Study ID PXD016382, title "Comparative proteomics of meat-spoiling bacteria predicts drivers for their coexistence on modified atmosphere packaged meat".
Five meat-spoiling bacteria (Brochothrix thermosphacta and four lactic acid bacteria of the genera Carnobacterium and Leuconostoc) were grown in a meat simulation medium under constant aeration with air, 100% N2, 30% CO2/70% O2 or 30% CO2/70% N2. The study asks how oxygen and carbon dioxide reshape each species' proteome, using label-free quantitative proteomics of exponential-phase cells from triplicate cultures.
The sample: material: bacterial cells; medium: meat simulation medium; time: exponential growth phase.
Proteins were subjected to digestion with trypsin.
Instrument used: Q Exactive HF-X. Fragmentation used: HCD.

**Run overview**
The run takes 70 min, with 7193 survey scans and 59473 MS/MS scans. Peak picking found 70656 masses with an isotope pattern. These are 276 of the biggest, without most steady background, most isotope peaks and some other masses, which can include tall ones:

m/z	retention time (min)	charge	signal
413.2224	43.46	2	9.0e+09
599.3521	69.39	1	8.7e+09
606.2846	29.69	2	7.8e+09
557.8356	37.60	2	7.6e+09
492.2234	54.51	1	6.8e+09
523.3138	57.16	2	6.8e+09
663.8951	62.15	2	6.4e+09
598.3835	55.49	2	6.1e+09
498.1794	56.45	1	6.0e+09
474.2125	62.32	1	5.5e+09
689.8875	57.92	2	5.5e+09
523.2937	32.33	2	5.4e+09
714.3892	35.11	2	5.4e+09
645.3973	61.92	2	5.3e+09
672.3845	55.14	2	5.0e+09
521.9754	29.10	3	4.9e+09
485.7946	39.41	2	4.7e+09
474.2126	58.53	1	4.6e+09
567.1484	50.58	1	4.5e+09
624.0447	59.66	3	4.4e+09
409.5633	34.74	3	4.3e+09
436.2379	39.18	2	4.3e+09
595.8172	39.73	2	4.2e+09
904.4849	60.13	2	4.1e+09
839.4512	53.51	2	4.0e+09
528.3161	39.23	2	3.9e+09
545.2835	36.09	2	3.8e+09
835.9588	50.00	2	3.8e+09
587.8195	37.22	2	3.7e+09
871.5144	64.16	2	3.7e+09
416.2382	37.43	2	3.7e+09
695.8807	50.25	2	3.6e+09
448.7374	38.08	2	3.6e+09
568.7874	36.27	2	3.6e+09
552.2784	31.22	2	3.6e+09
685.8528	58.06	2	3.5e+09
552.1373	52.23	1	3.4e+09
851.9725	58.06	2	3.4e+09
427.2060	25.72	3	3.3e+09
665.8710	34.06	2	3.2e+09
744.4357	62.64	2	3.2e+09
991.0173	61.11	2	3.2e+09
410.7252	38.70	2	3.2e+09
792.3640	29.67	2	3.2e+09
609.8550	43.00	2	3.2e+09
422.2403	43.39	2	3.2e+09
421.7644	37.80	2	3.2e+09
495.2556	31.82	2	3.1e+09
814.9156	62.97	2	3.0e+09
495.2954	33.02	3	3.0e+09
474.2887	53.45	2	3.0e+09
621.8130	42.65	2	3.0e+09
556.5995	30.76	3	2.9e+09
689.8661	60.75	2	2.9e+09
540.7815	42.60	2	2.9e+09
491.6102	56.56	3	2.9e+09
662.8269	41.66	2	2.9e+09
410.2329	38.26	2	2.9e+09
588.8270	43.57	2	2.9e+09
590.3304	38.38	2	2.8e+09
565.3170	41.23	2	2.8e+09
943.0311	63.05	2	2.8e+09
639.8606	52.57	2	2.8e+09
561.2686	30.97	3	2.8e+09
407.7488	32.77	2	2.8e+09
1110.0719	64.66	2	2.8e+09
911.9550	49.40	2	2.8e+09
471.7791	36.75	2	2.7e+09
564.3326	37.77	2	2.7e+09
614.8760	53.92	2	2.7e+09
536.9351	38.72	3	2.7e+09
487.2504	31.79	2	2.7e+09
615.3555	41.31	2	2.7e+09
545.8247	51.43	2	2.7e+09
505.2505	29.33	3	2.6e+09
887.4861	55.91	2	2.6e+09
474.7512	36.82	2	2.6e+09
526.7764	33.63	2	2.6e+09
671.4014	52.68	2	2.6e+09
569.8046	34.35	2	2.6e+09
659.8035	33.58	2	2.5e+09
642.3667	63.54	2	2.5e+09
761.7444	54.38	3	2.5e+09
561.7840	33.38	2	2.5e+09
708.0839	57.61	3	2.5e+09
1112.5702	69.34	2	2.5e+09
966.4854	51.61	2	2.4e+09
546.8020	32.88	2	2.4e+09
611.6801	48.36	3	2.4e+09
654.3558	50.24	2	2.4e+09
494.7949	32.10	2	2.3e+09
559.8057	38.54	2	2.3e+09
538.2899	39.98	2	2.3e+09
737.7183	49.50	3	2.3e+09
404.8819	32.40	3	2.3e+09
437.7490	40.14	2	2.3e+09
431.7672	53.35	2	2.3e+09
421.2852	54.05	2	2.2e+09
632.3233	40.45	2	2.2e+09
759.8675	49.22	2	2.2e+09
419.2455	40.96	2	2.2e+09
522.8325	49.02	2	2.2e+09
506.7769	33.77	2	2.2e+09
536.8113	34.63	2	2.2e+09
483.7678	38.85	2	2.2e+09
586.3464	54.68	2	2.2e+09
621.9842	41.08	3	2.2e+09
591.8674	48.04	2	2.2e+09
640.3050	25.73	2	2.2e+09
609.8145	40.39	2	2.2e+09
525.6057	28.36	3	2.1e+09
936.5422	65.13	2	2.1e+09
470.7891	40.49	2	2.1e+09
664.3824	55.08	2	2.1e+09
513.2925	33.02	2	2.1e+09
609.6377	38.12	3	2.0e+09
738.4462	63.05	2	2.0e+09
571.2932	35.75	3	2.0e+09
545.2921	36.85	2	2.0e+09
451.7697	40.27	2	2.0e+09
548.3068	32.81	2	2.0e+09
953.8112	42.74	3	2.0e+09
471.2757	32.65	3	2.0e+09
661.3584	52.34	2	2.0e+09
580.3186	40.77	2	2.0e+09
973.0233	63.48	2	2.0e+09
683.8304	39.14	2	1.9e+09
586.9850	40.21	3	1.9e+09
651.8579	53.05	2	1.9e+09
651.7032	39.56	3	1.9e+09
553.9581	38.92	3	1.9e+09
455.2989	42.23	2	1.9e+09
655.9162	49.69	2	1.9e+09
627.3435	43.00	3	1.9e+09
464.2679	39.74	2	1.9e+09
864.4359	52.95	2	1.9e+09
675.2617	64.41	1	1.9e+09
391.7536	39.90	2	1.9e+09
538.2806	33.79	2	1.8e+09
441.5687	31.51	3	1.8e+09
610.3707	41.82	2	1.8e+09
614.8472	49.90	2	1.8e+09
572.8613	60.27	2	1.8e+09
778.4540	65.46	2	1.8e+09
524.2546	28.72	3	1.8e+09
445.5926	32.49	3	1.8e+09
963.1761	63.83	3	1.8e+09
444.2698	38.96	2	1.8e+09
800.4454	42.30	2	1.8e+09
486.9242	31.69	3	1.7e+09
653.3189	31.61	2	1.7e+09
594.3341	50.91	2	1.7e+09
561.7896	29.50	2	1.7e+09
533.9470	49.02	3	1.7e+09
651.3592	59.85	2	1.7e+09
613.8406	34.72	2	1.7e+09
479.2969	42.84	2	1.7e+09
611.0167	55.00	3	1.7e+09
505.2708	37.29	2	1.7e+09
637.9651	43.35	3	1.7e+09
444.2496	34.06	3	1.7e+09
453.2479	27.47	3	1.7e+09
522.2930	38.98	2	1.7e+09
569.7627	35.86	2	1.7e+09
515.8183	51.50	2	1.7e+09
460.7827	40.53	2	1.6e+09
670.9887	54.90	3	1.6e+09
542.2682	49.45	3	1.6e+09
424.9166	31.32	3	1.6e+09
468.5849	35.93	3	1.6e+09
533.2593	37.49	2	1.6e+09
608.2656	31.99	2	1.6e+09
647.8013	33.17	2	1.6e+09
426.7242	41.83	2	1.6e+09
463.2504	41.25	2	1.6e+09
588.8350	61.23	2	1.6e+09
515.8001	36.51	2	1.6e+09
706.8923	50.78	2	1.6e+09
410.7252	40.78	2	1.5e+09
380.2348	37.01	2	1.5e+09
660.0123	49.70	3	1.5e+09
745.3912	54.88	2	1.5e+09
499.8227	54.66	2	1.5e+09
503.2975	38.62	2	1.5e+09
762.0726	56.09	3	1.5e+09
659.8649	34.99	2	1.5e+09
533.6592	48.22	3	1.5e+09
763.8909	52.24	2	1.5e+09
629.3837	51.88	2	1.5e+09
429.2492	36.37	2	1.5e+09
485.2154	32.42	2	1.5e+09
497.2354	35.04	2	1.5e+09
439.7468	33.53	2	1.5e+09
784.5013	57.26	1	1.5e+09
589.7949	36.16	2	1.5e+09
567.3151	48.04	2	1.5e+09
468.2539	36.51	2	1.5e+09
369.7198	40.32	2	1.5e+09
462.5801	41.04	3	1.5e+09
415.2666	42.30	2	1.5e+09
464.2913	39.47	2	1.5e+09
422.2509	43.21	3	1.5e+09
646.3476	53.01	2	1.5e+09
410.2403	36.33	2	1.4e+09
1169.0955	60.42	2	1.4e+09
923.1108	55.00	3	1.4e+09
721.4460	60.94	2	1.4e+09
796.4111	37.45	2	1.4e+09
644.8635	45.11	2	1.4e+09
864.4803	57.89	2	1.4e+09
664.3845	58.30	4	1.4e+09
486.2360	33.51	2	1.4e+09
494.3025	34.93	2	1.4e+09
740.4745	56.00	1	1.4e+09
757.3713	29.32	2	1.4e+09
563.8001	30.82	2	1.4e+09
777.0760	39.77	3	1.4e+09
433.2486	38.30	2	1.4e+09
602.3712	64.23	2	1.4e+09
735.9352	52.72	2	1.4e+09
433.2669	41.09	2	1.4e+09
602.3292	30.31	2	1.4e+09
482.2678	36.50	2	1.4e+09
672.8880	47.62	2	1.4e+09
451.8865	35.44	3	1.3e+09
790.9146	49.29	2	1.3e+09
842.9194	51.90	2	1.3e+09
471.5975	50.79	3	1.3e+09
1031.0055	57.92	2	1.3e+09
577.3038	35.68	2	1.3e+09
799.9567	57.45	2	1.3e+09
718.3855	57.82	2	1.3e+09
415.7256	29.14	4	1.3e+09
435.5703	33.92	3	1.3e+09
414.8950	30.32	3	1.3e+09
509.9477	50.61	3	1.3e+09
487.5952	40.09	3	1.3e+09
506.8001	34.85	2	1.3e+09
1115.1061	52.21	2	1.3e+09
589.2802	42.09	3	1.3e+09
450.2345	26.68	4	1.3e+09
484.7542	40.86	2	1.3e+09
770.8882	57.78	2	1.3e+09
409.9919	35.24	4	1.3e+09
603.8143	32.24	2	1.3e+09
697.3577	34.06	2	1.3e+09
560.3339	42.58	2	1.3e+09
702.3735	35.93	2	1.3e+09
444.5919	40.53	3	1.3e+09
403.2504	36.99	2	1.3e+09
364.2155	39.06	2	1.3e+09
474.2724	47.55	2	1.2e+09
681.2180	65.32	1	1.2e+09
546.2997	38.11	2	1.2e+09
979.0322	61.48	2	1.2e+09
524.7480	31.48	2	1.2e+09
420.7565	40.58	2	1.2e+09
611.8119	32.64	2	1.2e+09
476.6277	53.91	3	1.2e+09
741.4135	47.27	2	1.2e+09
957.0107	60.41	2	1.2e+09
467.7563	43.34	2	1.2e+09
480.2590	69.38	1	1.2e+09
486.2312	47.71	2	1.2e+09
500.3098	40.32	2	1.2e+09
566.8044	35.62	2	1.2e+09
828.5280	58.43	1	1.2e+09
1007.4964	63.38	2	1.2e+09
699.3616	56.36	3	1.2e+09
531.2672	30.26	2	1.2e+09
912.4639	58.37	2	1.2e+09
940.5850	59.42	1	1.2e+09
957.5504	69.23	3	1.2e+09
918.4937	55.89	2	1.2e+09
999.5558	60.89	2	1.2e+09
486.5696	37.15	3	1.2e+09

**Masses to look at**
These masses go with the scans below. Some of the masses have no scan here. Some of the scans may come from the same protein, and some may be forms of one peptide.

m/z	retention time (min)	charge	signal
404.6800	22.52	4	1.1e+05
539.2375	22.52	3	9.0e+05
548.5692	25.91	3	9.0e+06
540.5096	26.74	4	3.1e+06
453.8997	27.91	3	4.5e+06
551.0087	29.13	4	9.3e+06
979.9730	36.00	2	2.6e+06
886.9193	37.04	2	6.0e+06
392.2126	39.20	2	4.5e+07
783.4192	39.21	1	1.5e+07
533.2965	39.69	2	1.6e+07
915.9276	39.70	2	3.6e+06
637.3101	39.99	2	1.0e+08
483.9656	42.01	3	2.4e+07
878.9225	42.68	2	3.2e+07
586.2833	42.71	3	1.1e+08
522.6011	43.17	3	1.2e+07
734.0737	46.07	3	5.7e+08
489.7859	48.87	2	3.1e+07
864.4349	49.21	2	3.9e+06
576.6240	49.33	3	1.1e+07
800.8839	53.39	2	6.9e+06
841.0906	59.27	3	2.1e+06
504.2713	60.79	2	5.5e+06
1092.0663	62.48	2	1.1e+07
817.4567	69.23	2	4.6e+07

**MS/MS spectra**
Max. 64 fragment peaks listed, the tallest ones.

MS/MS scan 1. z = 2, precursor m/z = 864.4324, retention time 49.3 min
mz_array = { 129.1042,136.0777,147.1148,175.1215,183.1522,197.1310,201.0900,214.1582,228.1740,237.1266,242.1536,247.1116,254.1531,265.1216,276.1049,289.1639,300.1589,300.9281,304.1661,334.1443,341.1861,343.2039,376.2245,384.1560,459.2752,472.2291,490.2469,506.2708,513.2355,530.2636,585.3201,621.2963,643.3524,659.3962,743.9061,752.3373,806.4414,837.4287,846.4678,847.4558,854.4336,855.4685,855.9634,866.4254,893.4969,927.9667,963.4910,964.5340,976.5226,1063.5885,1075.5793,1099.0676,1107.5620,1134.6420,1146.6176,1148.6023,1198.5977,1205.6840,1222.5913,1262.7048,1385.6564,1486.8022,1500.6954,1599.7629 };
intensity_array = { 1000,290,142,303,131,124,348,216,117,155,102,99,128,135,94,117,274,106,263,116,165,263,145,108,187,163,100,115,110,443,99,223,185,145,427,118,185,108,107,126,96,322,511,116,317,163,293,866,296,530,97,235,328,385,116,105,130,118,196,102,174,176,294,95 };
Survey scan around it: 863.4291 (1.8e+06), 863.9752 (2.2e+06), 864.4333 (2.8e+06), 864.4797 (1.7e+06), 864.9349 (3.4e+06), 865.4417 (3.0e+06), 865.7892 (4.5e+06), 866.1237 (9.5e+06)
Likeliest peptide: KVDYDMIGYLPEER (confidence 99%)
Source protein: Sodium ABC transporter ATP-binding protein (CKN69_12965, A0A2R8A1R8)
Interpreted peaks: 136.0777 Y immonium | 175.1215 y1 | 228.1740 b2 | 304.1661 y2 | 343.2039 b3 | 506.2708 b4 | 513.2355 y4-NH3 | 530.2636 y4 | 621.2963 b5 | 643.3524 y5 | 752.3373 b6 | 976.5226 y8 | 1107.5620 y9 | 1198.5977 b10 | 1222.5913 y10 | 1385.6564 y11 | 1500.6954 y12 | 1599.7629 y13

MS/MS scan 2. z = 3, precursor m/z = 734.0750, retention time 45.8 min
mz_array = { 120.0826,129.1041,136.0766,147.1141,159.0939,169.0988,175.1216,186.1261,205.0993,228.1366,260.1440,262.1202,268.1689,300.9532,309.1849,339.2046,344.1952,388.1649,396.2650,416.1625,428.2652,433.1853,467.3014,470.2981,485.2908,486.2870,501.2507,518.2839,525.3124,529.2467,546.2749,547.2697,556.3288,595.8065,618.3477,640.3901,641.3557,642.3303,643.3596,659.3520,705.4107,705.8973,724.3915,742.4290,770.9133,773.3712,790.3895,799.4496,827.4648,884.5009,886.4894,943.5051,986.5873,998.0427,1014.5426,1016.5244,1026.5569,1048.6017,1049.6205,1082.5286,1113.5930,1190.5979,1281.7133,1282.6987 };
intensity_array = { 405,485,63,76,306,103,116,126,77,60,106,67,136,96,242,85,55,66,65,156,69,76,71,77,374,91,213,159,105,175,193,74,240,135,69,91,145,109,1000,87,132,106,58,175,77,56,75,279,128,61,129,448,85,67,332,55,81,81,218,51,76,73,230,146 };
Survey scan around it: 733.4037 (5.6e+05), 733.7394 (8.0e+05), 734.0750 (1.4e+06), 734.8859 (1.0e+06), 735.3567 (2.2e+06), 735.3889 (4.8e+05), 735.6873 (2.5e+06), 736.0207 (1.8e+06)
Likeliest peptide: not identified

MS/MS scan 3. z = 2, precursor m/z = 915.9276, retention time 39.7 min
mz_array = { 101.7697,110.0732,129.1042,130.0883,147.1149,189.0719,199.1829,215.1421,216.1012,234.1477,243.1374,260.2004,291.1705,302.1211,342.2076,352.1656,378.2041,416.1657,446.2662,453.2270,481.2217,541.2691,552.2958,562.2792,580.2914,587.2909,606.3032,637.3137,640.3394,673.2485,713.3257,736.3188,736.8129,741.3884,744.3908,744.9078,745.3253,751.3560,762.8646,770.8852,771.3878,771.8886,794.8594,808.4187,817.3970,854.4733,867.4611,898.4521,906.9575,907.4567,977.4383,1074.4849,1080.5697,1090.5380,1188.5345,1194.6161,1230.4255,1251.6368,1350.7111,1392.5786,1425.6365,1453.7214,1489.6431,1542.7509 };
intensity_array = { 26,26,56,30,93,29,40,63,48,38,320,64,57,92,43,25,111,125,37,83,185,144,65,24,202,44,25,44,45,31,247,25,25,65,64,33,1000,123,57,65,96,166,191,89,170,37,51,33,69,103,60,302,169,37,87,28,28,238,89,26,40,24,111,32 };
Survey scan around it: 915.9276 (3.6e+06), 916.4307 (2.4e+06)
Likeliest peptide: LEVPGM(+15.99)NPC(+57.02)PNC(+57.02)GELK (confidence 99%)
Source protein: Large ribosomal subunit protein bL32 (rpmF, A0A2R8A1C0)
Interpreted peaks: 129.1042 y1-H2O | 130.0883 y1-NH3 | 147.1149 y1 | 215.1421 a2 | 243.1374 b2 | 260.2004 y2 | 302.1211 int PGM(+15.99) | 342.2076 b3 | 416.1657 int PGM(+15.99)N | 446.2662 y4 | 606.3032 y5 | 673.2485 int PGM(+15.99)NPC(+57.02) | 713.3257 y13-CH4SO++ | 736.3188 y13-H2O++ | 736.8129 y13-NH3++ | 745.3253 y13++ | 762.8646 y14-CH4SO++ | 794.8594 y14++ | 817.3970 y7 | 977.4383 y8 | 1074.4849 y9 | 1188.5345 y10 | 1392.5786 y12 | 1425.6365 y13-CH4SO | 1489.6431 y13

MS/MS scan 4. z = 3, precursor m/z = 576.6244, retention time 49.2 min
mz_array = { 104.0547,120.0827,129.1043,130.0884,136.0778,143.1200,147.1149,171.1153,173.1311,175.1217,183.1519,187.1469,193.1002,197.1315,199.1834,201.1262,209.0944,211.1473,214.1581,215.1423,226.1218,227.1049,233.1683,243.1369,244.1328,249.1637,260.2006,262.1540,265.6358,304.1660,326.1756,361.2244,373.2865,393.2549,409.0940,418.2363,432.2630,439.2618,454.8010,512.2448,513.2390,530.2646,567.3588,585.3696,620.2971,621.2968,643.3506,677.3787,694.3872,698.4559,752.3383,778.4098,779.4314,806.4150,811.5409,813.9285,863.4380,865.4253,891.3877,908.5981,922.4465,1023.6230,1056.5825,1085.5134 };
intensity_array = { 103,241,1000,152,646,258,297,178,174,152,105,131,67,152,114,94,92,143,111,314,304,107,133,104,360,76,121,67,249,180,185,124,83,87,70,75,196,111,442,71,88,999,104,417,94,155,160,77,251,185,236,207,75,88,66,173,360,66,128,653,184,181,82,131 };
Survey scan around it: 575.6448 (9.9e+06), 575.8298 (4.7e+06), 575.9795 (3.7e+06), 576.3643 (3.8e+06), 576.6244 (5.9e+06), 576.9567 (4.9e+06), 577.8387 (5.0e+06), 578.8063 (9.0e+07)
The same neutral mass as scan 1, in a different charge state and at about the same time. Shared peaks include that scan's b5, b6, y1, y2, y4 and y5.
Likeliest peptide: KVDYDMIGYLPEER (confidence 98%)
Source protein: Sodium ABC transporter ATP-binding protein (CKN69_12965, A0A2R8A1R8)
Interpreted peaks: 104.0547 M immonium | 136.0778 Y immonium | 175.1217 y1 | 211.1473 b2-NH3 | 265.6358 y4++ | 304.1660 y2 | 326.1756 b3-NH3 | 513.2390 y4-NH3 | 530.2646 y4 | 621.2968 b5 | 643.3506 y5 | 752.3383 b6 | 806.4150 y6 | 863.4380 y7 | 865.4253 b7 | 922.4465 b8 | 1085.5134 b9
Probable co-eluting peptide: KDPIIPDLIK (2+), giving 147.1149 y1 | 244.1328 b2 | 260.2006 y2 | 373.2865 y3 | 567.3588 b5 | 585.3696 y5 | 698.4559 y6 | 811.5409 y7 | 908.5981 y8 | 1023.6230 y9

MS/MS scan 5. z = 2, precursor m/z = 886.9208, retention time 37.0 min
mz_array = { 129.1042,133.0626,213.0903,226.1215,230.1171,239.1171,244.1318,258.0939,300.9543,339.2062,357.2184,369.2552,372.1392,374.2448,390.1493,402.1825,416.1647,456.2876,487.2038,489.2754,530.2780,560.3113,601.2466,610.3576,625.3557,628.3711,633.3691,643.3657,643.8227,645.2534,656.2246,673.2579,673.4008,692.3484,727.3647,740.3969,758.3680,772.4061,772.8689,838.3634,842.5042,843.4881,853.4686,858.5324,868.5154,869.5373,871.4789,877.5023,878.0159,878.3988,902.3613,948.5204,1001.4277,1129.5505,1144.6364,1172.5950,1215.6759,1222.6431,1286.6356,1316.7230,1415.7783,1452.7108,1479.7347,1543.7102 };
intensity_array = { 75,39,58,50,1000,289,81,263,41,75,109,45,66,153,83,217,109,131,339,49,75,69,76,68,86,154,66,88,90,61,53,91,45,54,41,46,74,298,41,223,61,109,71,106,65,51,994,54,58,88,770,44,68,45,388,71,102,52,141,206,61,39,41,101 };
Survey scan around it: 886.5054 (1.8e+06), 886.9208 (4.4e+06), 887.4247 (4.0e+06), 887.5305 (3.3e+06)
Likeliest peptide: THYKLEVPGM(+15.99)NPC(+57.02)PN (confidence 75%); else THYKLEVP(+15.99)GMNPC(+57.02)PN (confidence 25%)
Source protein: Large ribosomal subunit protein bL32 (rpmF, A0A2R8A1C0)
Interpreted peaks under the best match: 133.0626 y1 | 213.0903 y2-NH3 | 230.1171 y2 | 239.1171 b2 | 258.0939 int PC(+57.02) | 372.1392 y3-H2O | 390.1493 y3 | 402.1825 b3 | 416.1647 int PGM(+15.99)N | 487.2038 y4 | 530.2780 b4 | 601.2466 y5 | 625.3557 b5-H2O | 643.3657 b5 | 643.8227 b11++ | 692.3484 b12++ | 772.4061 b6 | 838.3634 y8-CH4SO | 843.4881 a7 | 853.4686 b7-H2O | 871.4789 b7 | 878.3988 parent-NH3++ | 902.3613 y8 | 1001.4277 y9 | 1172.5950 b10 | 1222.6431 b11-CH4SO | 1286.6356 b11 | 1543.7102 b13

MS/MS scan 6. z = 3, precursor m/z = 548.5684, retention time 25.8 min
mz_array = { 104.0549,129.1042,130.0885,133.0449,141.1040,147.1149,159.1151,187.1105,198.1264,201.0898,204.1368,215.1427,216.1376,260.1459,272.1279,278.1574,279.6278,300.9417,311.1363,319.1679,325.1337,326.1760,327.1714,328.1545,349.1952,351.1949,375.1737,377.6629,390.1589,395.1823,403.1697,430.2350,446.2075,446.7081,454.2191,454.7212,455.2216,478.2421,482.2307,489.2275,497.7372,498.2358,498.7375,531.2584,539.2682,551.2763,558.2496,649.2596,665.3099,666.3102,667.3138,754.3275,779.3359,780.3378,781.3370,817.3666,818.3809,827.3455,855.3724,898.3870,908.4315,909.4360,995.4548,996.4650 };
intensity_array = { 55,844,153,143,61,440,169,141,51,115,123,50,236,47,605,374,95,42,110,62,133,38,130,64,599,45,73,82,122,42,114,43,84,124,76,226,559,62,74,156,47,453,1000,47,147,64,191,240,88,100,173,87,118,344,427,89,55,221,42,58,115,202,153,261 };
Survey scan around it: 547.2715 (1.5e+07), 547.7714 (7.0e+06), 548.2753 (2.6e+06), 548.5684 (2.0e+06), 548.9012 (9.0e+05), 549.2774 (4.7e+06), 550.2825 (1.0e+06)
Likeliest peptide: (+27.99)-SHHVC(+57.02)PAC(+57.02)GQYDGK (confidence 80%)
Source protein: Large ribosomal subunit protein bL32 (rpmF, A0A2R8A1C0), if the peptide is right
Interpreted peaks: 129.1042 y1-H2O | 130.0885 y1-NH3 | 133.0449 C(cam) immonium | 147.1149 y1 | 187.1105 y2-NH3 | 204.1368 y2 | 319.1679 y3 | 325.1337 b5++ | 390.1589 b3 | 482.2307 y4 | 489.2275 b4 | 649.2596 b5 | 667.3138 y6 | 827.3455 y7 | 898.3870 y8

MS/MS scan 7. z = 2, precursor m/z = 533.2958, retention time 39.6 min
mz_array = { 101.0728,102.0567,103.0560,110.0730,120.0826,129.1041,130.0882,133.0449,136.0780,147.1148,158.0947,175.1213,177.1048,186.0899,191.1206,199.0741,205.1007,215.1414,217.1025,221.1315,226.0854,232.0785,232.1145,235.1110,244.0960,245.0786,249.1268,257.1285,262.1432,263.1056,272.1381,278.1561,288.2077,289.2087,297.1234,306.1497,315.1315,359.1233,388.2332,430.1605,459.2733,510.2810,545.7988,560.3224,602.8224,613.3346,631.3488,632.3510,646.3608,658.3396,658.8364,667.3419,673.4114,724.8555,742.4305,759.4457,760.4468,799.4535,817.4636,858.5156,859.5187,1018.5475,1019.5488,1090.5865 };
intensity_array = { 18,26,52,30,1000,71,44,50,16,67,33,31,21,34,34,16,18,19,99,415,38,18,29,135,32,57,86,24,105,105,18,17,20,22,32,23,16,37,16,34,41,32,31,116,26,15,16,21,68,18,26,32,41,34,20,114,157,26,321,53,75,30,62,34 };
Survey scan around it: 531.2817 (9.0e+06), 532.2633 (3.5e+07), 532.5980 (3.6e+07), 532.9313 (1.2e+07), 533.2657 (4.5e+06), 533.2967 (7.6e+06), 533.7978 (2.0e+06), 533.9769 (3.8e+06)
Likeliest peptide: TFGSLTAVNR (confidence 99%)
Source protein: Sodium ABC transporter ATP-binding protein (CKN69_12965, A0A2R8A1R8)
Interpreted peaks: 120.0826 F immonium | 158.0947 y1-NH3 | 175.1213 y1 | 177.1048 int FG-CO | 205.1007 int FG | 215.1414 int LT | 221.1315 a2 | 249.1268 b2 | 272.1381 y2-NH3 | 278.1561 a3 | 306.1497 b3 | 388.2332 y3 | 459.2733 y4 | 560.3224 y5 | 673.4114 y6 | 742.4305 y7-H2O | 760.4468 y7 | 799.4535 y8-H2O | 817.4636 y8
Probable co-eluting peptide: FDENAC(+57.02)VIIRDDK (3+), giving 147.1148 y1 | 262.1432 y2 | 263.1056 b2 | 646.3608 y5 | 759.4457 y6 | 858.5156 y7 | 1018.5475 y8

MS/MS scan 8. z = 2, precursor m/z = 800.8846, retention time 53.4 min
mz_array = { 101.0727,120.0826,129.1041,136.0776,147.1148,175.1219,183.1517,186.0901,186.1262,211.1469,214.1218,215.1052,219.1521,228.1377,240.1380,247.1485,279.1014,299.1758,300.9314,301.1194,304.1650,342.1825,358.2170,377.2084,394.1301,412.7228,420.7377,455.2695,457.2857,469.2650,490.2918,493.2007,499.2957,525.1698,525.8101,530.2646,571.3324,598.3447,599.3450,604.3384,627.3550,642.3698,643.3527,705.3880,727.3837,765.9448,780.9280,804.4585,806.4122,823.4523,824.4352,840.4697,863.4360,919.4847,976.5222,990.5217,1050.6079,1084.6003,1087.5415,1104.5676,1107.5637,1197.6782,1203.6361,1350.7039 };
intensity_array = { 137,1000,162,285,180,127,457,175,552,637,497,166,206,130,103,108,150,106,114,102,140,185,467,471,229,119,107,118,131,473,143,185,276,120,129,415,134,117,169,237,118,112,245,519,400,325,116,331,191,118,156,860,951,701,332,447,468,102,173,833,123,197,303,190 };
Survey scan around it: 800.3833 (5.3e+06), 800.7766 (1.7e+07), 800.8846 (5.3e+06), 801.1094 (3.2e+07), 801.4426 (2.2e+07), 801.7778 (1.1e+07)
Likeliest peptide: VDYDMIGYLPEER as its M+1 isotope (confidence 99%)
Source protein: Sodium ABC transporter ATP-binding protein (CKN69_12965, A0A2R8A1R8)
Interpreted peaks: 136.0776 Y immonium | 175.1219 y1 | 215.1052 b2 | 304.1650 y2 | 493.2007 b4 | 530.2646 y4 | 643.3527 y5 | 806.4122 y6 | 863.4360 y7 | 976.5222 y8 | 1107.5637 y9

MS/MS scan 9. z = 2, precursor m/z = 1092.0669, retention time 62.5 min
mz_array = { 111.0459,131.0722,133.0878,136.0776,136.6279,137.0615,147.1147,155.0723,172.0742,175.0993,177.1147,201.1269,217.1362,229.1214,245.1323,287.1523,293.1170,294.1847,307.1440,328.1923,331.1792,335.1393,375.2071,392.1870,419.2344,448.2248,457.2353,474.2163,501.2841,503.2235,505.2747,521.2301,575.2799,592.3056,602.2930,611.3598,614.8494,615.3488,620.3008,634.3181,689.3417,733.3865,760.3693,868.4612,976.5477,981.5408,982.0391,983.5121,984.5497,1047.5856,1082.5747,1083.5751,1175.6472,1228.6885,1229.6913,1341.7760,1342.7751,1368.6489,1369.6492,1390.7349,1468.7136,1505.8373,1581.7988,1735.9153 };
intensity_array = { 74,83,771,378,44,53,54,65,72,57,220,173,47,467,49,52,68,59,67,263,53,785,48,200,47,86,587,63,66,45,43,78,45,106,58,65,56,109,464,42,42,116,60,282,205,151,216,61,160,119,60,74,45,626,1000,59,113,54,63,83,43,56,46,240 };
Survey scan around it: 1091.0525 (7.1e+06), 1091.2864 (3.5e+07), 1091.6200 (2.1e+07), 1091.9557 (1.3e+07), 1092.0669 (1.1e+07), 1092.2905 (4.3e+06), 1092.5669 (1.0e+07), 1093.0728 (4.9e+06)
Likeliest peptide: NGYIPTFSQQAPTLEEIFK (confidence 99%)
Source protein: Sodium ABC transporter ATP-binding protein (CKN69_12965, A0A2R8A1R8)
Interpreted peaks: 136.0776 Y immonium | 147.1147 y1 | 172.0742 b2 | 294.1847 y2 | 307.1440 a3 | 335.1393 b3 | 448.2248 b4 | 868.4612 y15++ | 976.5477 y8 | 1047.5856 y9 | 1175.6472 y10 | 1390.7349 y12 | 1735.9153 y15

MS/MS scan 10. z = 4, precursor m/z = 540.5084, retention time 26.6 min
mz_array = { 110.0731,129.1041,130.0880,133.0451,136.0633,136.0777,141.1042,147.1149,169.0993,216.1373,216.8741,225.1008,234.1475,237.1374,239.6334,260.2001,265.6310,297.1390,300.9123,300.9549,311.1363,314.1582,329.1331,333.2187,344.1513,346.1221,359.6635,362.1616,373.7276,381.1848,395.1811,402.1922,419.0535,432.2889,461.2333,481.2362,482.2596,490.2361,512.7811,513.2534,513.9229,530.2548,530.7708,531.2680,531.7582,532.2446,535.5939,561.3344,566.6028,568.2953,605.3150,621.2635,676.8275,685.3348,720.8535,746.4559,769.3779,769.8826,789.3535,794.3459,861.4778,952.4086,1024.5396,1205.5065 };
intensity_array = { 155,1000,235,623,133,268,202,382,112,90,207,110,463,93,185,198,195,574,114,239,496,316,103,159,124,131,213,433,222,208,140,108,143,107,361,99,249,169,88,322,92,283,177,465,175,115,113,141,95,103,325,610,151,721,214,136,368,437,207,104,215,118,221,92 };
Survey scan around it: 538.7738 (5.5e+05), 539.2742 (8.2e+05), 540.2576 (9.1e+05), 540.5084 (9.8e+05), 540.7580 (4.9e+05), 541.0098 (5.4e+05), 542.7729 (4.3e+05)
Likeliest peptide: SHHVC(+57.02)PAC(+57.02)GQYDGKEVVSK as its M+1 isotope (confidence 99%)
Source protein: Large ribosomal subunit protein bL32 (rpmF, A0A2R8A1C0)
Interpreted peaks: 110.0731 H immonium | 129.1041 y1-H2O | 130.0880 y1-NH3 | 133.0451 C(cam) immonium | 136.0777 Y immonium | 141.1042 int PA-CO | 147.1149 y1 | 169.0993 int PA | 216.1373 y2-H2O | 225.1008 b2 | 234.1475 y2 | 237.1374 int HV | 311.1363 b5++ | 329.1331 int C(+57.02)PA | 333.2187 y3 | 344.1513 b3-H2O | 346.1221 int C(+57.02)GQ | 359.6635 b6++ | 362.1616 b3 | 373.7276 y7++ | 395.1811 b7++ | 432.2889 y4 | 461.2333 b4 | 512.7811 y9++ | 513.2534 y14+++ | 561.3344 y5 | 566.6028 y15+++ | 568.2953 y10-NH3++ | 605.3150 y11++ | 621.2635 b5 | 676.8275 y12-NH3++ | 685.3348 y12++ | 720.8535 y13++ | 746.4559 y7 | 769.3779 y14++ | 769.8826 y14++ isotope | 789.3535 b7 | 861.4778 y8 | 1024.5396 y9

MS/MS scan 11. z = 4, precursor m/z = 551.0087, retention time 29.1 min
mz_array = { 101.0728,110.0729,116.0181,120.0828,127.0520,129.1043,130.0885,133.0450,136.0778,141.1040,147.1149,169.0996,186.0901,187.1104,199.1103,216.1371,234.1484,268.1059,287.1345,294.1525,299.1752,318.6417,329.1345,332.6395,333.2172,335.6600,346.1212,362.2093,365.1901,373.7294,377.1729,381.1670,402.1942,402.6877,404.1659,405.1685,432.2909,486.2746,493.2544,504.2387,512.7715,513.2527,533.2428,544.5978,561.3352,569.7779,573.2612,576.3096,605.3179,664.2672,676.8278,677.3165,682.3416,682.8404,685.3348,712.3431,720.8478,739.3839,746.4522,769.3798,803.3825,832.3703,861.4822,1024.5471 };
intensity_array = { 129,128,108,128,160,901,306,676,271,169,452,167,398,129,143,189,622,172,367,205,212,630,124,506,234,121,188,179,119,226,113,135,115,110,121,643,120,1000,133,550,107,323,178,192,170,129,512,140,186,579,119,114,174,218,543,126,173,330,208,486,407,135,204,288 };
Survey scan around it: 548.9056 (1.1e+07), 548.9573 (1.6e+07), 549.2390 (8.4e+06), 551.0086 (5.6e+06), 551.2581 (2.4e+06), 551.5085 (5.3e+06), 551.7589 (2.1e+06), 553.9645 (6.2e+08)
Likeliest peptide: (+43.01)-SHHVC(+57.02)PAC(+57.02)GQYDGKEVVSK (confidence 85%)
Source protein: Large ribosomal subunit protein bL32 (rpmF, A0A2R8A1C0)
Interpreted peaks: 101.0728 Q immonium | 110.0729 H immonium | 129.1043 y1-H2O | 130.0885 y1-NH3 | 133.0450 C(cam) immonium | 136.0778 Y immonium | 141.1040 int PA-CO | 147.1149 y1 | 169.0996 int PA | 186.0901 int GQ | 187.1104 int VS | 216.1371 y2-H2O | 234.1484 y2 | 268.1059 b2 | 329.1345 int C(+57.02)PA | 332.6395 b5++ | 333.2172 y3 | 346.1212 int C(+57.02)GQ | 373.7294 y7++ | 377.1729 a3 | 381.1670 b6++ | 405.1685 b3 | 432.2909 y4 | 504.2387 b4 | 512.7715 y9++ | 513.2527 y14+++ | 561.3352 y5 | 605.3179 y11++ | 664.2672 b5 | 676.8278 y12-NH3++ | 685.3348 y12++ | 712.3431 y13-NH3++ | 720.8478 y13++ | 746.4522 y7 | 769.3798 y14++ | 832.3703 b7 | 861.4822 y8 | 1024.5471 y9

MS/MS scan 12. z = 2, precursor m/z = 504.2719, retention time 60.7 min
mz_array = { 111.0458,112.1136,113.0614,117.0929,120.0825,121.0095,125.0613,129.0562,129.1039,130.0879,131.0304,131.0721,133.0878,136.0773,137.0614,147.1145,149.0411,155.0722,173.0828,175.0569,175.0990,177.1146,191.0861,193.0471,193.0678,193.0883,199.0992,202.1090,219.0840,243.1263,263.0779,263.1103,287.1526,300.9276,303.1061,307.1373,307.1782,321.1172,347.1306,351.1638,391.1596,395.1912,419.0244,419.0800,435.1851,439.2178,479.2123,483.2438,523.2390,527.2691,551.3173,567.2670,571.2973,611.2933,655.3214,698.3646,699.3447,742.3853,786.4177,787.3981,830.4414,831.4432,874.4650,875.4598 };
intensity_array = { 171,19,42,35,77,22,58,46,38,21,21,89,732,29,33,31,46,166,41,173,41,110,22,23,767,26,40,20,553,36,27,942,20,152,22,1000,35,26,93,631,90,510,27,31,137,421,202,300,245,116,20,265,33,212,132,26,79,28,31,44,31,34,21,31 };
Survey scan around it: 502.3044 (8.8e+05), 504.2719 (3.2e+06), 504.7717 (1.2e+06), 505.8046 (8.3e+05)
Likeliest peptide: none found

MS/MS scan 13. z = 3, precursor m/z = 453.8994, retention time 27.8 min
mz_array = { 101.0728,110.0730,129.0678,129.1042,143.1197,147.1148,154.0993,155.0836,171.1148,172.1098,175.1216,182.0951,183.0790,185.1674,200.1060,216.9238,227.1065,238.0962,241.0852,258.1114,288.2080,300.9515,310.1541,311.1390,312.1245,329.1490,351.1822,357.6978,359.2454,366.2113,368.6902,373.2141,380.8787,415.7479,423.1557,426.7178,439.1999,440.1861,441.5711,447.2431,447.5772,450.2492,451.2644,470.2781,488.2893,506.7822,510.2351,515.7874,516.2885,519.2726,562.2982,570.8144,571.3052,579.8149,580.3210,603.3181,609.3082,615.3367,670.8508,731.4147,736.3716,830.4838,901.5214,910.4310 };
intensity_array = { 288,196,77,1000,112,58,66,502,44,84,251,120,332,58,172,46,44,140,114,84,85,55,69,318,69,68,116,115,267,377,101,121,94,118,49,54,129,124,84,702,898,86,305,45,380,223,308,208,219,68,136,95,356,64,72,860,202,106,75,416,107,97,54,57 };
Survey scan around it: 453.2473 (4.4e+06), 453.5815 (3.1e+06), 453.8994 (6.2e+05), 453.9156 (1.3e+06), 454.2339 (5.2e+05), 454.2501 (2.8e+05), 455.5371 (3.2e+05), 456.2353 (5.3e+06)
Likeliest peptide: (+43.01)-GHLVSSPEHPEK (confidence 35%)
Source protein: Uncharacterized protein (CKN69_03375, A0A2R7ZQX7), if the peptide is right
Interpreted peaks: 110.0730 H immonium | 129.1042 y1-H2O | 147.1148 y1 | 238.0962 b2 | 351.1822 b3 | 368.6902 y6++ | 373.2141 y3 | 450.2492 b4 | 519.2726 b5-H2O | 736.3716 y6 | 910.4310 y8

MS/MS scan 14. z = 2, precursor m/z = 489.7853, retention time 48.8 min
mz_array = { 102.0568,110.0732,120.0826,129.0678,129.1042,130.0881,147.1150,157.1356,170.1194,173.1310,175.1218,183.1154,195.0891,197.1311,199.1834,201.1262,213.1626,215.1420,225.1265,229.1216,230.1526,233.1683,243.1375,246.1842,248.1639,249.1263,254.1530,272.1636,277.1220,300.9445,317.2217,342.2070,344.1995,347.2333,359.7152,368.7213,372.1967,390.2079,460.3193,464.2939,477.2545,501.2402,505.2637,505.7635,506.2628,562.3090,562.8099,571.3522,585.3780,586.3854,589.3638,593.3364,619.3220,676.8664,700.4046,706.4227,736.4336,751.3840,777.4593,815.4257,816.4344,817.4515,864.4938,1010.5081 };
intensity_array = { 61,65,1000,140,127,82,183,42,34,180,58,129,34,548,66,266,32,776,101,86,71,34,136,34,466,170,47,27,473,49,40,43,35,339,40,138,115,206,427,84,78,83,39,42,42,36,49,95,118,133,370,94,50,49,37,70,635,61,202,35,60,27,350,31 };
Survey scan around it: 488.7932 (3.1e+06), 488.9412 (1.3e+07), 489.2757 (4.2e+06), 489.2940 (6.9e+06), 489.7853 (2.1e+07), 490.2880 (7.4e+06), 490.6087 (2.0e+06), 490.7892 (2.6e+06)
Likeliest peptide: EIFEIVTK (confidence 99%)
Source protein: Sodium ABC transporter ATP-binding protein (CKN69_12965, A0A2R8A1R8)
Interpreted peaks: 102.0568 a1 | 120.0826 F immonium | 129.1042 y1-H2O | 130.0881 y1-NH3 | 147.1150 y1 | 213.1626 int IV | 215.1420 a2 | 225.1265 b2-H2O | 230.1526 y2-H2O | 243.1375 b2 | 248.1639 y2 | 249.1263 int FE-CO | 277.1220 int FE | 342.2070 int EIV | 347.2333 y3 | 359.7152 y6-H2O++ | 368.7213 y6++ | 372.1967 b3-H2O | 390.2079 b3 | 460.3193 y4 | 501.2402 b4-H2O | 571.3522 y5-H2O | 589.3638 y5 | 736.4336 y6
Probable co-eluting peptide: ISAIEFAVK (2+), giving 201.1262 b2 | 246.1842 y2 | 272.1636 b3 | 317.2217 y3 | 464.2939 y4 | 593.3364 y5 | 706.4227 y6 | 777.4593 y7 | 864.4938 y8

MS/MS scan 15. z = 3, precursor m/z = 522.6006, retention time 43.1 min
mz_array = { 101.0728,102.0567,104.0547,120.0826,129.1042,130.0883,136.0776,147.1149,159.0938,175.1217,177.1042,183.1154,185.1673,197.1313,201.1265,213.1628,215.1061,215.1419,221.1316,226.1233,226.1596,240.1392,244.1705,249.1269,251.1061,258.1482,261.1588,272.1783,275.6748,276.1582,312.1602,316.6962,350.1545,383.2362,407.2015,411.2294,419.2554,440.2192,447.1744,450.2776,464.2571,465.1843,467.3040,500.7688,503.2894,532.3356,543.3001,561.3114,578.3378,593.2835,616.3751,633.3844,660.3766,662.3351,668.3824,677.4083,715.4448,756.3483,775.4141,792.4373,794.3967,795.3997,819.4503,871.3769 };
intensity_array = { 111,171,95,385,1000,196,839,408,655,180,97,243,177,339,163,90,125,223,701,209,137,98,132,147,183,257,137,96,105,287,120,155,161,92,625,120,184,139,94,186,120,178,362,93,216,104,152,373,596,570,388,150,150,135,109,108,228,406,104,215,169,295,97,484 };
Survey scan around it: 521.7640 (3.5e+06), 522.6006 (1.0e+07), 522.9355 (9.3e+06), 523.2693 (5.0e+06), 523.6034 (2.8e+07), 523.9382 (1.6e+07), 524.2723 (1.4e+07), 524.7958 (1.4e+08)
Likeliest peptide: EIKPQVDYWMEK (confidence 99%)
Source protein: Sodium ABC transporter ATP-binding protein (CKN69_12965, A0A2R8A1R8)
Interpreted peaks: 101.0728 Q immonium | 102.0567 a1 | 104.0547 M immonium | 129.1042 y1-H2O | 130.0883 y1-NH3 | 136.0776 Y immonium | 147.1149 y1 | 159.0938 W immonium | 215.1061 int VD | 215.1419 a2 | 226.1233 int PQ | 226.1596 int KP | 258.1482 y2-H2O | 276.1582 y2 | 350.1545 int YW | 407.2015 y3 | 440.2192 int PQVD | 447.1744 int WME | 450.2776 b4-H2O | 465.1843 int DYW | 467.3040 int IKPQ | 578.3378 b5-H2O | 593.2835 y4 | 662.3351 y10++ | 677.4083 b6-H2O | 756.3483 y5 | 792.4373 b7-H2O | 871.3769 y6

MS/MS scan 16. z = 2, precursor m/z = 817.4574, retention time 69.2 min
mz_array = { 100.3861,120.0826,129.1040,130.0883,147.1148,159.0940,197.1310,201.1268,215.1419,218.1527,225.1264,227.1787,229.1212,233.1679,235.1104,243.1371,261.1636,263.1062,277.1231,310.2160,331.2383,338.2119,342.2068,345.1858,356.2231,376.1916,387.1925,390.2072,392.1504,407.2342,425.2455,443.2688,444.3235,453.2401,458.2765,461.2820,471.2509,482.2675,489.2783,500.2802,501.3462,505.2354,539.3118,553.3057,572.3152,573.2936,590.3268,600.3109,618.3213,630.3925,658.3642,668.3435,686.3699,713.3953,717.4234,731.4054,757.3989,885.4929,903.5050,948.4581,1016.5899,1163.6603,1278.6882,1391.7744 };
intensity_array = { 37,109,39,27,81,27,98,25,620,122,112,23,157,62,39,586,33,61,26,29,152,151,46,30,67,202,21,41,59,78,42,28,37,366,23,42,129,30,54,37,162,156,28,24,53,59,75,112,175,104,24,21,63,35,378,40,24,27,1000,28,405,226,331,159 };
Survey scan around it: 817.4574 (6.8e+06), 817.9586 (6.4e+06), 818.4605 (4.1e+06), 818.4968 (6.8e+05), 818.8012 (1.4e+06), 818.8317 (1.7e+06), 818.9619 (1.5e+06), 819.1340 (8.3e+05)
Likeliest peptide: ELLDFIWSEGLLAK (confidence 99%)
Source protein: Uncharacterized protein (CKN69_03375, A0A2R7ZQX7)
Interpreted peaks: 120.0826 F immonium | 129.1040 y1-H2O | 130.0883 y1-NH3 | 147.1148 y1 | 159.0940 W immonium | 201.1268 y2-NH3 | 215.1419 a2 | 218.1527 y2 | 225.1264 b2-H2O | 227.1787 int LL | 229.1212 int LD | 233.1679 int FI-CO | 235.1104 int DF-CO | 243.1371 b2 | 261.1636 int FI | 263.1062 int DF | 331.2383 y3 | 338.2119 b3-H2O | 342.2068 int LLD | 356.2231 b3 | 376.1916 int LDF | 387.1925 int SEGL | 444.3235 y4 | 453.2401 b4-H2O | 471.2509 b4 | 489.2783 int LLDF | 500.2802 y9-NH3++ | 501.3462 y5 | 590.3268 a5 | 600.3109 b5-H2O | 618.3213 b5 | 630.3925 y6 | 713.3953 b6-H2O | 717.4234 y7 | 731.4054 b6 | 885.4929 y8-H2O | 903.5050 y8 | 1016.5899 y9 | 1163.6603 y10 | 1278.6882 y11 | 1391.7744 y12

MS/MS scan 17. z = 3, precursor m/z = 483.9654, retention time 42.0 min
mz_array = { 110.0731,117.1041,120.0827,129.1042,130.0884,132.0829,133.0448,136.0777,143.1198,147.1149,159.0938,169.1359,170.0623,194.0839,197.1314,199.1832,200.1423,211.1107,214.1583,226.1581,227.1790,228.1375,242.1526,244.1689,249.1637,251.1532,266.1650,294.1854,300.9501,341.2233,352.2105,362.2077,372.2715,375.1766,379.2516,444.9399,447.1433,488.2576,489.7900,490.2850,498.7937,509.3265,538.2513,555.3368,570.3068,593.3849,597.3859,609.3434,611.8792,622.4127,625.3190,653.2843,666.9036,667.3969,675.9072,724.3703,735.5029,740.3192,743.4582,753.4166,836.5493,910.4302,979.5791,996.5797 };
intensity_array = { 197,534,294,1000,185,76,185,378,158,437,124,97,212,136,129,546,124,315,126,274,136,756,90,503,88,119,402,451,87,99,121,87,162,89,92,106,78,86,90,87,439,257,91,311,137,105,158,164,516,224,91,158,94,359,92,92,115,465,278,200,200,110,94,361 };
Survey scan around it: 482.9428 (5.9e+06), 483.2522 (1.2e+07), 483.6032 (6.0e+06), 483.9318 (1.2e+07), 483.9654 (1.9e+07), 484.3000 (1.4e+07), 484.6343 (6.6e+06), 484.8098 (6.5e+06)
Likeliest peptide: VQLIC(+57.02)TLIHKPK (confidence 99%)
Source protein: Sodium ABC transporter ATP-binding protein (CKN69_12965, A0A2R8A1R8)
Interpreted peaks: 110.0731 H immonium | 129.1042 y1-H2O | 130.0884 y1-NH3 | 133.0448 C(cam) immonium | 147.1149 y1 | 200.1423 a2 | 211.1107 b2-NH3 | 226.1581 y2-H2O | 228.1375 b2 | 244.1689 y2 | 341.2233 b3 | 375.1766 int IC(+57.02)T | 379.2516 int IHK | 488.2576 int LIC(+57.02)T | 489.7900 y8-H2O++ | 490.2850 y8-NH3++ | 498.7937 y8++ | 509.3265 y4 | 555.3368 y9++ | 611.8792 y10++ | 622.4127 y5 | 666.9036 y11-H2O++ | 667.3969 y11-NH3++ | 675.9072 y11++ | 735.5029 y6 | 836.5493 y7 | 996.5797 y8

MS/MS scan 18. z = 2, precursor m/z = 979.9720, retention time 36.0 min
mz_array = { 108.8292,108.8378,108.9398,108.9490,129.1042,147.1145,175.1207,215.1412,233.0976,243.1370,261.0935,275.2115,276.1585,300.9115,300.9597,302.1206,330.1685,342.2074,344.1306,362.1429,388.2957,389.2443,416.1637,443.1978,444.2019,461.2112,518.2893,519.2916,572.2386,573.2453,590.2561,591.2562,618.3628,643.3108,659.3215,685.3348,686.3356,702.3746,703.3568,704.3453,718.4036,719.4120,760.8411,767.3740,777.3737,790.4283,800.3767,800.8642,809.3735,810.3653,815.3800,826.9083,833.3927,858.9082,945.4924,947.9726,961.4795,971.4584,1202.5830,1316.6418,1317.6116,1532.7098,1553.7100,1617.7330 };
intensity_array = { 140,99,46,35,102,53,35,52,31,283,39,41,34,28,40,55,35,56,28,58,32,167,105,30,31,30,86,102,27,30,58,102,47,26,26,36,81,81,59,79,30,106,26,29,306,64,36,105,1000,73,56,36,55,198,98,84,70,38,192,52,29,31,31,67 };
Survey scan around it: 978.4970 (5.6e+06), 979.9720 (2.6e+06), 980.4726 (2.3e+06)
Against scan 3, the neutral mass is about 128.09 Da heavier. Recurring here: that scan's b2, b3 and y1. Shifted by that mass, divided by the ion's charge: scan 3's y2 to 388.2957 (y3 here), y7 to 945.4924 (y8 here), y9 to 1202.5830 (y10 here), y13 to 1617.7330 (y14 here), y13++ to 809.3735 (y14++ here).
Likeliest peptide: LEVPGM(+15.99)NPC(+57.02)PNC(+57.02)GELKK (confidence 99%)
Source protein: Large ribosomal subunit protein bL32 (rpmF, A0A2R8A1C0)
Interpreted peaks: 129.1042 y1-H2O | 147.1145 y1 | 215.1412 a2 | 243.1370 b2 | 275.2115 y2 | 302.1206 int PGM(+15.99) | 342.2074 b3 | 388.2957 y3 | 416.1637 int PGM(+15.99)N | 760.8411 y13++ | 777.3737 y14-CH4SO++ | 800.3767 y14-H2O++ | 800.8642 y14-NH3++ | 809.3735 y14++ | 826.9083 y15-CH4SO++ | 858.9082 y15++ | 945.4924 y8 | 947.9726 parent-CH4SO++ | 971.4584 parent-NH3++ | 1202.5830 y10 | 1617.7330 y14

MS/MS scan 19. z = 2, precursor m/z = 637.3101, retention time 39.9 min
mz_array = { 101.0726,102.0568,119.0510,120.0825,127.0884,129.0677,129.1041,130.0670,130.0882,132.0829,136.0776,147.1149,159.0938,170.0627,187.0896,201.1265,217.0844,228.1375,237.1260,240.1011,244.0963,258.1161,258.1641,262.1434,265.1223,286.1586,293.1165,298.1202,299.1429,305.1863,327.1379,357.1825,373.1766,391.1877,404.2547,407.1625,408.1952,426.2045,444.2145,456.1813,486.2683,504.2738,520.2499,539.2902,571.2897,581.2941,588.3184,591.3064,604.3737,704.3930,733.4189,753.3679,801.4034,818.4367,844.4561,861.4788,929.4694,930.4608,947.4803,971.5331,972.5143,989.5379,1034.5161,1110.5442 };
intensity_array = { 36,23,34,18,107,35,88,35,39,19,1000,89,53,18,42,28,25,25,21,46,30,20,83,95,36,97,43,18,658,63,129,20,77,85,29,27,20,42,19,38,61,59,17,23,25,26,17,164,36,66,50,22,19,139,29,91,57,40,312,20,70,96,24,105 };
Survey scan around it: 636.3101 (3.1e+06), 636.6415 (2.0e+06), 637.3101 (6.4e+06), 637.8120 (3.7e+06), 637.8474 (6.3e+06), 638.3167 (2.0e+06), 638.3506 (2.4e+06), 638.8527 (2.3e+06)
Likeliest peptide: YYENLSIEDK (confidence 99%)
Source protein: Uncharacterized protein (CKN69_03375, A0A2R7ZQX7)
Interpreted peaks: 102.0568 E immonium | 129.1041 y1-H2O | 130.0882 y1-NH3 | 136.0776 Y immonium | 147.1149 y1 | 201.1265 int LS | 228.1375 int NL | 244.0963 int EN | 262.1434 y2 | 265.1223 int YE-CO | 293.1165 int YE | 299.1429 a2 | 327.1379 b2 | 357.1825 int ENL | 373.1766 y3-H2O | 391.1877 y3 | 407.1625 int YEN | 444.2145 int ENLS | 456.1813 b3 | 504.2738 y4 | 520.2499 int YENL | 591.3064 y5 | 704.3930 y6 | 801.4034 y7-NH3 | 818.4367 y7 | 929.4694 y8-H2O | 930.4608 y8-NH3 | 947.4803 y8 | 1110.5442 y9
Probable co-eluting peptide: VWQQESLVSAK (2+), giving 286.1586 b2 | 305.1863 y3 | 404.2547 y4 | 604.3737 y6 | 733.4189 y7 | 861.4788 y8 | 989.5379 y9

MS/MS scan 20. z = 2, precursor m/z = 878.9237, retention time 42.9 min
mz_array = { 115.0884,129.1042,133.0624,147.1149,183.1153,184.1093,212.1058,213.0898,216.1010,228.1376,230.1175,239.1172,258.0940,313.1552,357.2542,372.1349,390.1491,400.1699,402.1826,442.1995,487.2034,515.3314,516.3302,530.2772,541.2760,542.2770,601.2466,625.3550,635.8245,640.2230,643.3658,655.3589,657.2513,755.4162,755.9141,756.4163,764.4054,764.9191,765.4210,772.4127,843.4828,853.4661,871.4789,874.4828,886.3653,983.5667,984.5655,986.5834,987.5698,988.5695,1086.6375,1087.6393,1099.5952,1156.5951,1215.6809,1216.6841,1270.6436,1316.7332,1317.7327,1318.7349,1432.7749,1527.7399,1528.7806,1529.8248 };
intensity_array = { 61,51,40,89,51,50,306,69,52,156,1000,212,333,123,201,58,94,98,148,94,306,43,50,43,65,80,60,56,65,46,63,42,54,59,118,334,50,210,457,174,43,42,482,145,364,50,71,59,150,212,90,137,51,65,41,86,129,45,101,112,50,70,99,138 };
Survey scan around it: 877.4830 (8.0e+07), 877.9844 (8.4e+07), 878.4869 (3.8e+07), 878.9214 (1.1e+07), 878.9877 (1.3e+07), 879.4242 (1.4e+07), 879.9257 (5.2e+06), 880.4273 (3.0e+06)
Likeliest peptide: THYKLEVPGMNPC(+57.02)PN (confidence 99%)
Source protein: Large ribosomal subunit protein bL32 (rpmF, A0A2R8A1C0)
Interpreted peaks: 133.0624 y1 | 212.1058 y2-H2O | 213.0898 y2-NH3 | 230.1175 y2 | 239.1172 b2 | 258.0940 int PC(+57.02) | 390.1491 y3 | 400.1699 int PGMN | 402.1826 b3 | 487.2034 y4 | 530.2772 b4 | 601.2466 y5 | 625.3550 b5-H2O | 635.8245 b11++ | 643.3658 b5 | 772.4127 b6 | 843.4828 a7 | 853.4661 b7-H2O | 871.4789 b7 | 886.3653 y8 | 1156.5951 b10 | 1270.6436 b11 | 1527.7399 b13

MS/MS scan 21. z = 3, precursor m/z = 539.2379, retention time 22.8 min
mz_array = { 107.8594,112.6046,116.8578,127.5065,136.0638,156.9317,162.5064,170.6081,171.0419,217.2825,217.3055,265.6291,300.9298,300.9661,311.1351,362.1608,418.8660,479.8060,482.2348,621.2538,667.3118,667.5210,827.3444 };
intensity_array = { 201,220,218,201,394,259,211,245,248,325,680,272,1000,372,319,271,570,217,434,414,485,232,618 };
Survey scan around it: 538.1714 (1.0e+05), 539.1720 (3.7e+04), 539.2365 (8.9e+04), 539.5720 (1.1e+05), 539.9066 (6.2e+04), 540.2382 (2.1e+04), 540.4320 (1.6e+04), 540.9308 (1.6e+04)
Likeliest peptide: SHHVC(+57.02)PAC(+57.02)GQYDGK (confidence 90%)
Source protein: Large ribosomal subunit protein bL32 (rpmF, A0A2R8A1C0)
Interpreted peaks: 311.1351 b5++ | 362.1608 b3 | 482.2348 y4 | 667.3118 y6 | 827.3444 y7

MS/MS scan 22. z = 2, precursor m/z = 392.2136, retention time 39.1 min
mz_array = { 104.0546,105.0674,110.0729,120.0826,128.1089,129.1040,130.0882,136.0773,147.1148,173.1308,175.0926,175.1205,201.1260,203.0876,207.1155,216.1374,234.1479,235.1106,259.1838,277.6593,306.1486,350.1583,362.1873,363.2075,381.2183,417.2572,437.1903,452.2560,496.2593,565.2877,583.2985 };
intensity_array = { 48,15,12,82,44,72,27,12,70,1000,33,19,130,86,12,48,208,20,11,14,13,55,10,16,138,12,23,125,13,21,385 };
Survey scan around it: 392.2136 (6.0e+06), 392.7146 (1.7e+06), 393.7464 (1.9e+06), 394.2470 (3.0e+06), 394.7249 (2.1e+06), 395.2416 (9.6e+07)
Likeliest peptide: SIMAFSK (confidence 99%)
Source protein: Uncharacterized protein (CKN69_03375, A0A2R7ZQX7)
Interpreted peaks: 104.0546 M immonium | 120.0826 F immonium | 129.1040 y1-H2O | 130.0882 y1-NH3 | 147.1148 y1 | 173.1308 a2 | 175.0926 int MA-CO | 201.1260 b2 | 203.0876 int MA | 207.1155 int FS-CO | 216.1374 y2-H2O | 234.1479 y2 | 235.1106 int FS | 306.1486 int AFS | 350.1583 int MAF | 363.2075 y3-H2O | 381.2183 y3 | 437.1903 int MAFS | 452.2560 y4 | 565.2877 y5-H2O | 583.2985 y5

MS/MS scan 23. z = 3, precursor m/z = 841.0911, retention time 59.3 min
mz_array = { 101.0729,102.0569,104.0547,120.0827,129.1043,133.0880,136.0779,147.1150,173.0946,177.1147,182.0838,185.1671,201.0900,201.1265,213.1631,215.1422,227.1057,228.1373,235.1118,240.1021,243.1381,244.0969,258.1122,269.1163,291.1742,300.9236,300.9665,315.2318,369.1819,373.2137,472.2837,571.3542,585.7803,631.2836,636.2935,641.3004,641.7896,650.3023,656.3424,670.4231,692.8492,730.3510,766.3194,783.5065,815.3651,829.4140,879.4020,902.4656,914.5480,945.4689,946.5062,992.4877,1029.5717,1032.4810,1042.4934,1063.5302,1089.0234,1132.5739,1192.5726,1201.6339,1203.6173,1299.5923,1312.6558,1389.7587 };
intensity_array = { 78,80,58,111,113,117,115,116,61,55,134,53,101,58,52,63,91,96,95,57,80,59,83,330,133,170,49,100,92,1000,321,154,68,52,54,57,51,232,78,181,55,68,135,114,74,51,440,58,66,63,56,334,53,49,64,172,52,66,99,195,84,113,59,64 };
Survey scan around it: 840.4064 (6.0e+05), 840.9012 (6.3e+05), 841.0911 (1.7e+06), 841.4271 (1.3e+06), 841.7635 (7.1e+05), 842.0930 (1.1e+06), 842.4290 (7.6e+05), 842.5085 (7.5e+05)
Likeliest peptide: KDEFMDIIAEQN(+0.98)GDMLVVVPEK (confidence 95%)
Source protein: Uncharacterized protein (CKN69_03375, A0A2R7ZQX7)
Interpreted peaks: 101.0729 Q immonium | 102.0569 E immonium | 104.0547 M immonium | 120.0827 F immonium | 129.1043 y1-H2O | 147.1150 y1 | 173.0946 int AE-CO | 185.1671 int LV-CO | 201.0900 int AE | 213.1631 int LV | 227.1057 b2-NH3 | 240.1021 int EQ-H2O | 244.0969 int QN(+0.98) | 258.1122 int EQ | 373.2137 y3 | 472.2837 y4 | 571.3542 y5 | 656.3424 y12-H2O++ | 670.4231 y6 | 766.3194 b6 | 783.5065 y7 | 879.4020 b7 | 914.5480 y8 | 992.4877 b8 | 1029.5717 y9 | 1063.5302 b9 | 1192.5726 b10 | 1201.6339 y11 | 1312.6558 y12-NH3

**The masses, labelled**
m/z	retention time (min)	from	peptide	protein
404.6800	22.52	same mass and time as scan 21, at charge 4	SHHVC(+57.02)PAC(+57.02)GQYDGK	rpmF
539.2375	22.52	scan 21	SHHVC(+57.02)PAC(+57.02)GQYDGK	rpmF
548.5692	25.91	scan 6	(+27.99)-SHHVC(+57.02)PAC(+57.02)GQYDGK (uncertain)	rpmF, if the peptide is right
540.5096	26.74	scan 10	SHHVC(+57.02)PAC(+57.02)GQYDGKEVVSK as its M+1 isotope	rpmF
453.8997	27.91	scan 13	(+43.01)-GHLVSSPEHPEK (only a guess)	Uncharacterized protein (A0A2R7ZQX7), if the peptide is right
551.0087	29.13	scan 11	(+43.01)-SHHVC(+57.02)PAC(+57.02)GQYDGKEVVSK	rpmF
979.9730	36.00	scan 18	LEVPGM(+15.99)NPC(+57.02)PNC(+57.02)GELKK	rpmF
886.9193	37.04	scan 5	THYKLEVPGM(+15.99)NPC(+57.02)PN (site uncertain)	rpmF
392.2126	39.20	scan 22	SIMAFSK	Uncharacterized protein (A0A2R7ZQX7)
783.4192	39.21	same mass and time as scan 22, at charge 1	SIMAFSK	Uncharacterized protein (A0A2R7ZQX7)
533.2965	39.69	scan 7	TFGSLTAVNR	Sodium ABC transporter ATP-binding protein (A0A2R8A1R8)
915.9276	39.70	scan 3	LEVPGM(+15.99)NPC(+57.02)PNC(+57.02)GELK	rpmF
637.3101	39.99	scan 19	YYENLSIEDK	Uncharacterized protein (A0A2R7ZQX7)
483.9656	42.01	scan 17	VQLIC(+57.02)TLIHKPK	Sodium ABC transporter ATP-binding protein (A0A2R8A1R8)
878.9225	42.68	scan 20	THYKLEVPGMNPC(+57.02)PN	rpmF
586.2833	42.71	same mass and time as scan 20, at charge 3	THYKLEVPGMNPC(+57.02)PN	rpmF
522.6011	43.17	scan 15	EIKPQVDYWMEK	Sodium ABC transporter ATP-binding protein (A0A2R8A1R8)
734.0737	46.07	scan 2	not assigned	-
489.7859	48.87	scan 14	EIFEIVTK	Sodium ABC transporter ATP-binding protein (A0A2R8A1R8)
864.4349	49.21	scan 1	KVDYDMIGYLPEER	Sodium ABC transporter ATP-binding protein (A0A2R8A1R8)
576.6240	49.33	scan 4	KVDYDMIGYLPEER	Sodium ABC transporter ATP-binding protein (A0A2R8A1R8)
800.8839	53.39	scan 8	VDYDMIGYLPEER as its M+1 isotope	Sodium ABC transporter ATP-binding protein (A0A2R8A1R8)
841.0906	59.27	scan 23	KDEFMDIIAEQN(+0.98)GDMLVVVPEK	Uncharacterized protein (A0A2R7ZQX7)
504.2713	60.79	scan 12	not assigned	-
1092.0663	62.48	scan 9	NGYIPTFSQQAPTLEEIFK	Sodium ABC transporter ATP-binding protein (A0A2R8A1R8)
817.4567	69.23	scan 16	ELLDFIWSEGLLAK	Uncharacterized protein (A0A2R7ZQX7)

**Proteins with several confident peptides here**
- Scans 1, 4, 7, 8, 9, 14, 15 and 17: 7 peptides of Sodium ABC transporter ATP-binding protein (CKN69_12965, A0A2R8A1R8). These scans cover residues 10-19, 67-80, 105-116, 138-149 and 265-291 of its 301 residues.
- Scans 3, 5, 10, 11, 18, 20 and 21: 5 peptides of Large ribosomal subunit protein bL32 (rpmF, A0A2R8A1C0). These scans cover residues 18-57 of its 59 residues. Scan 6 may belong here too.
- Scans 16, 19, 22 and 23: 4 peptides of Uncharacterized protein (CKN69_03375, A0A2R7ZQX7). These scans cover residues 8-21, 41-69 and 79-88 of its 95 residues. Scan 13 may belong here too.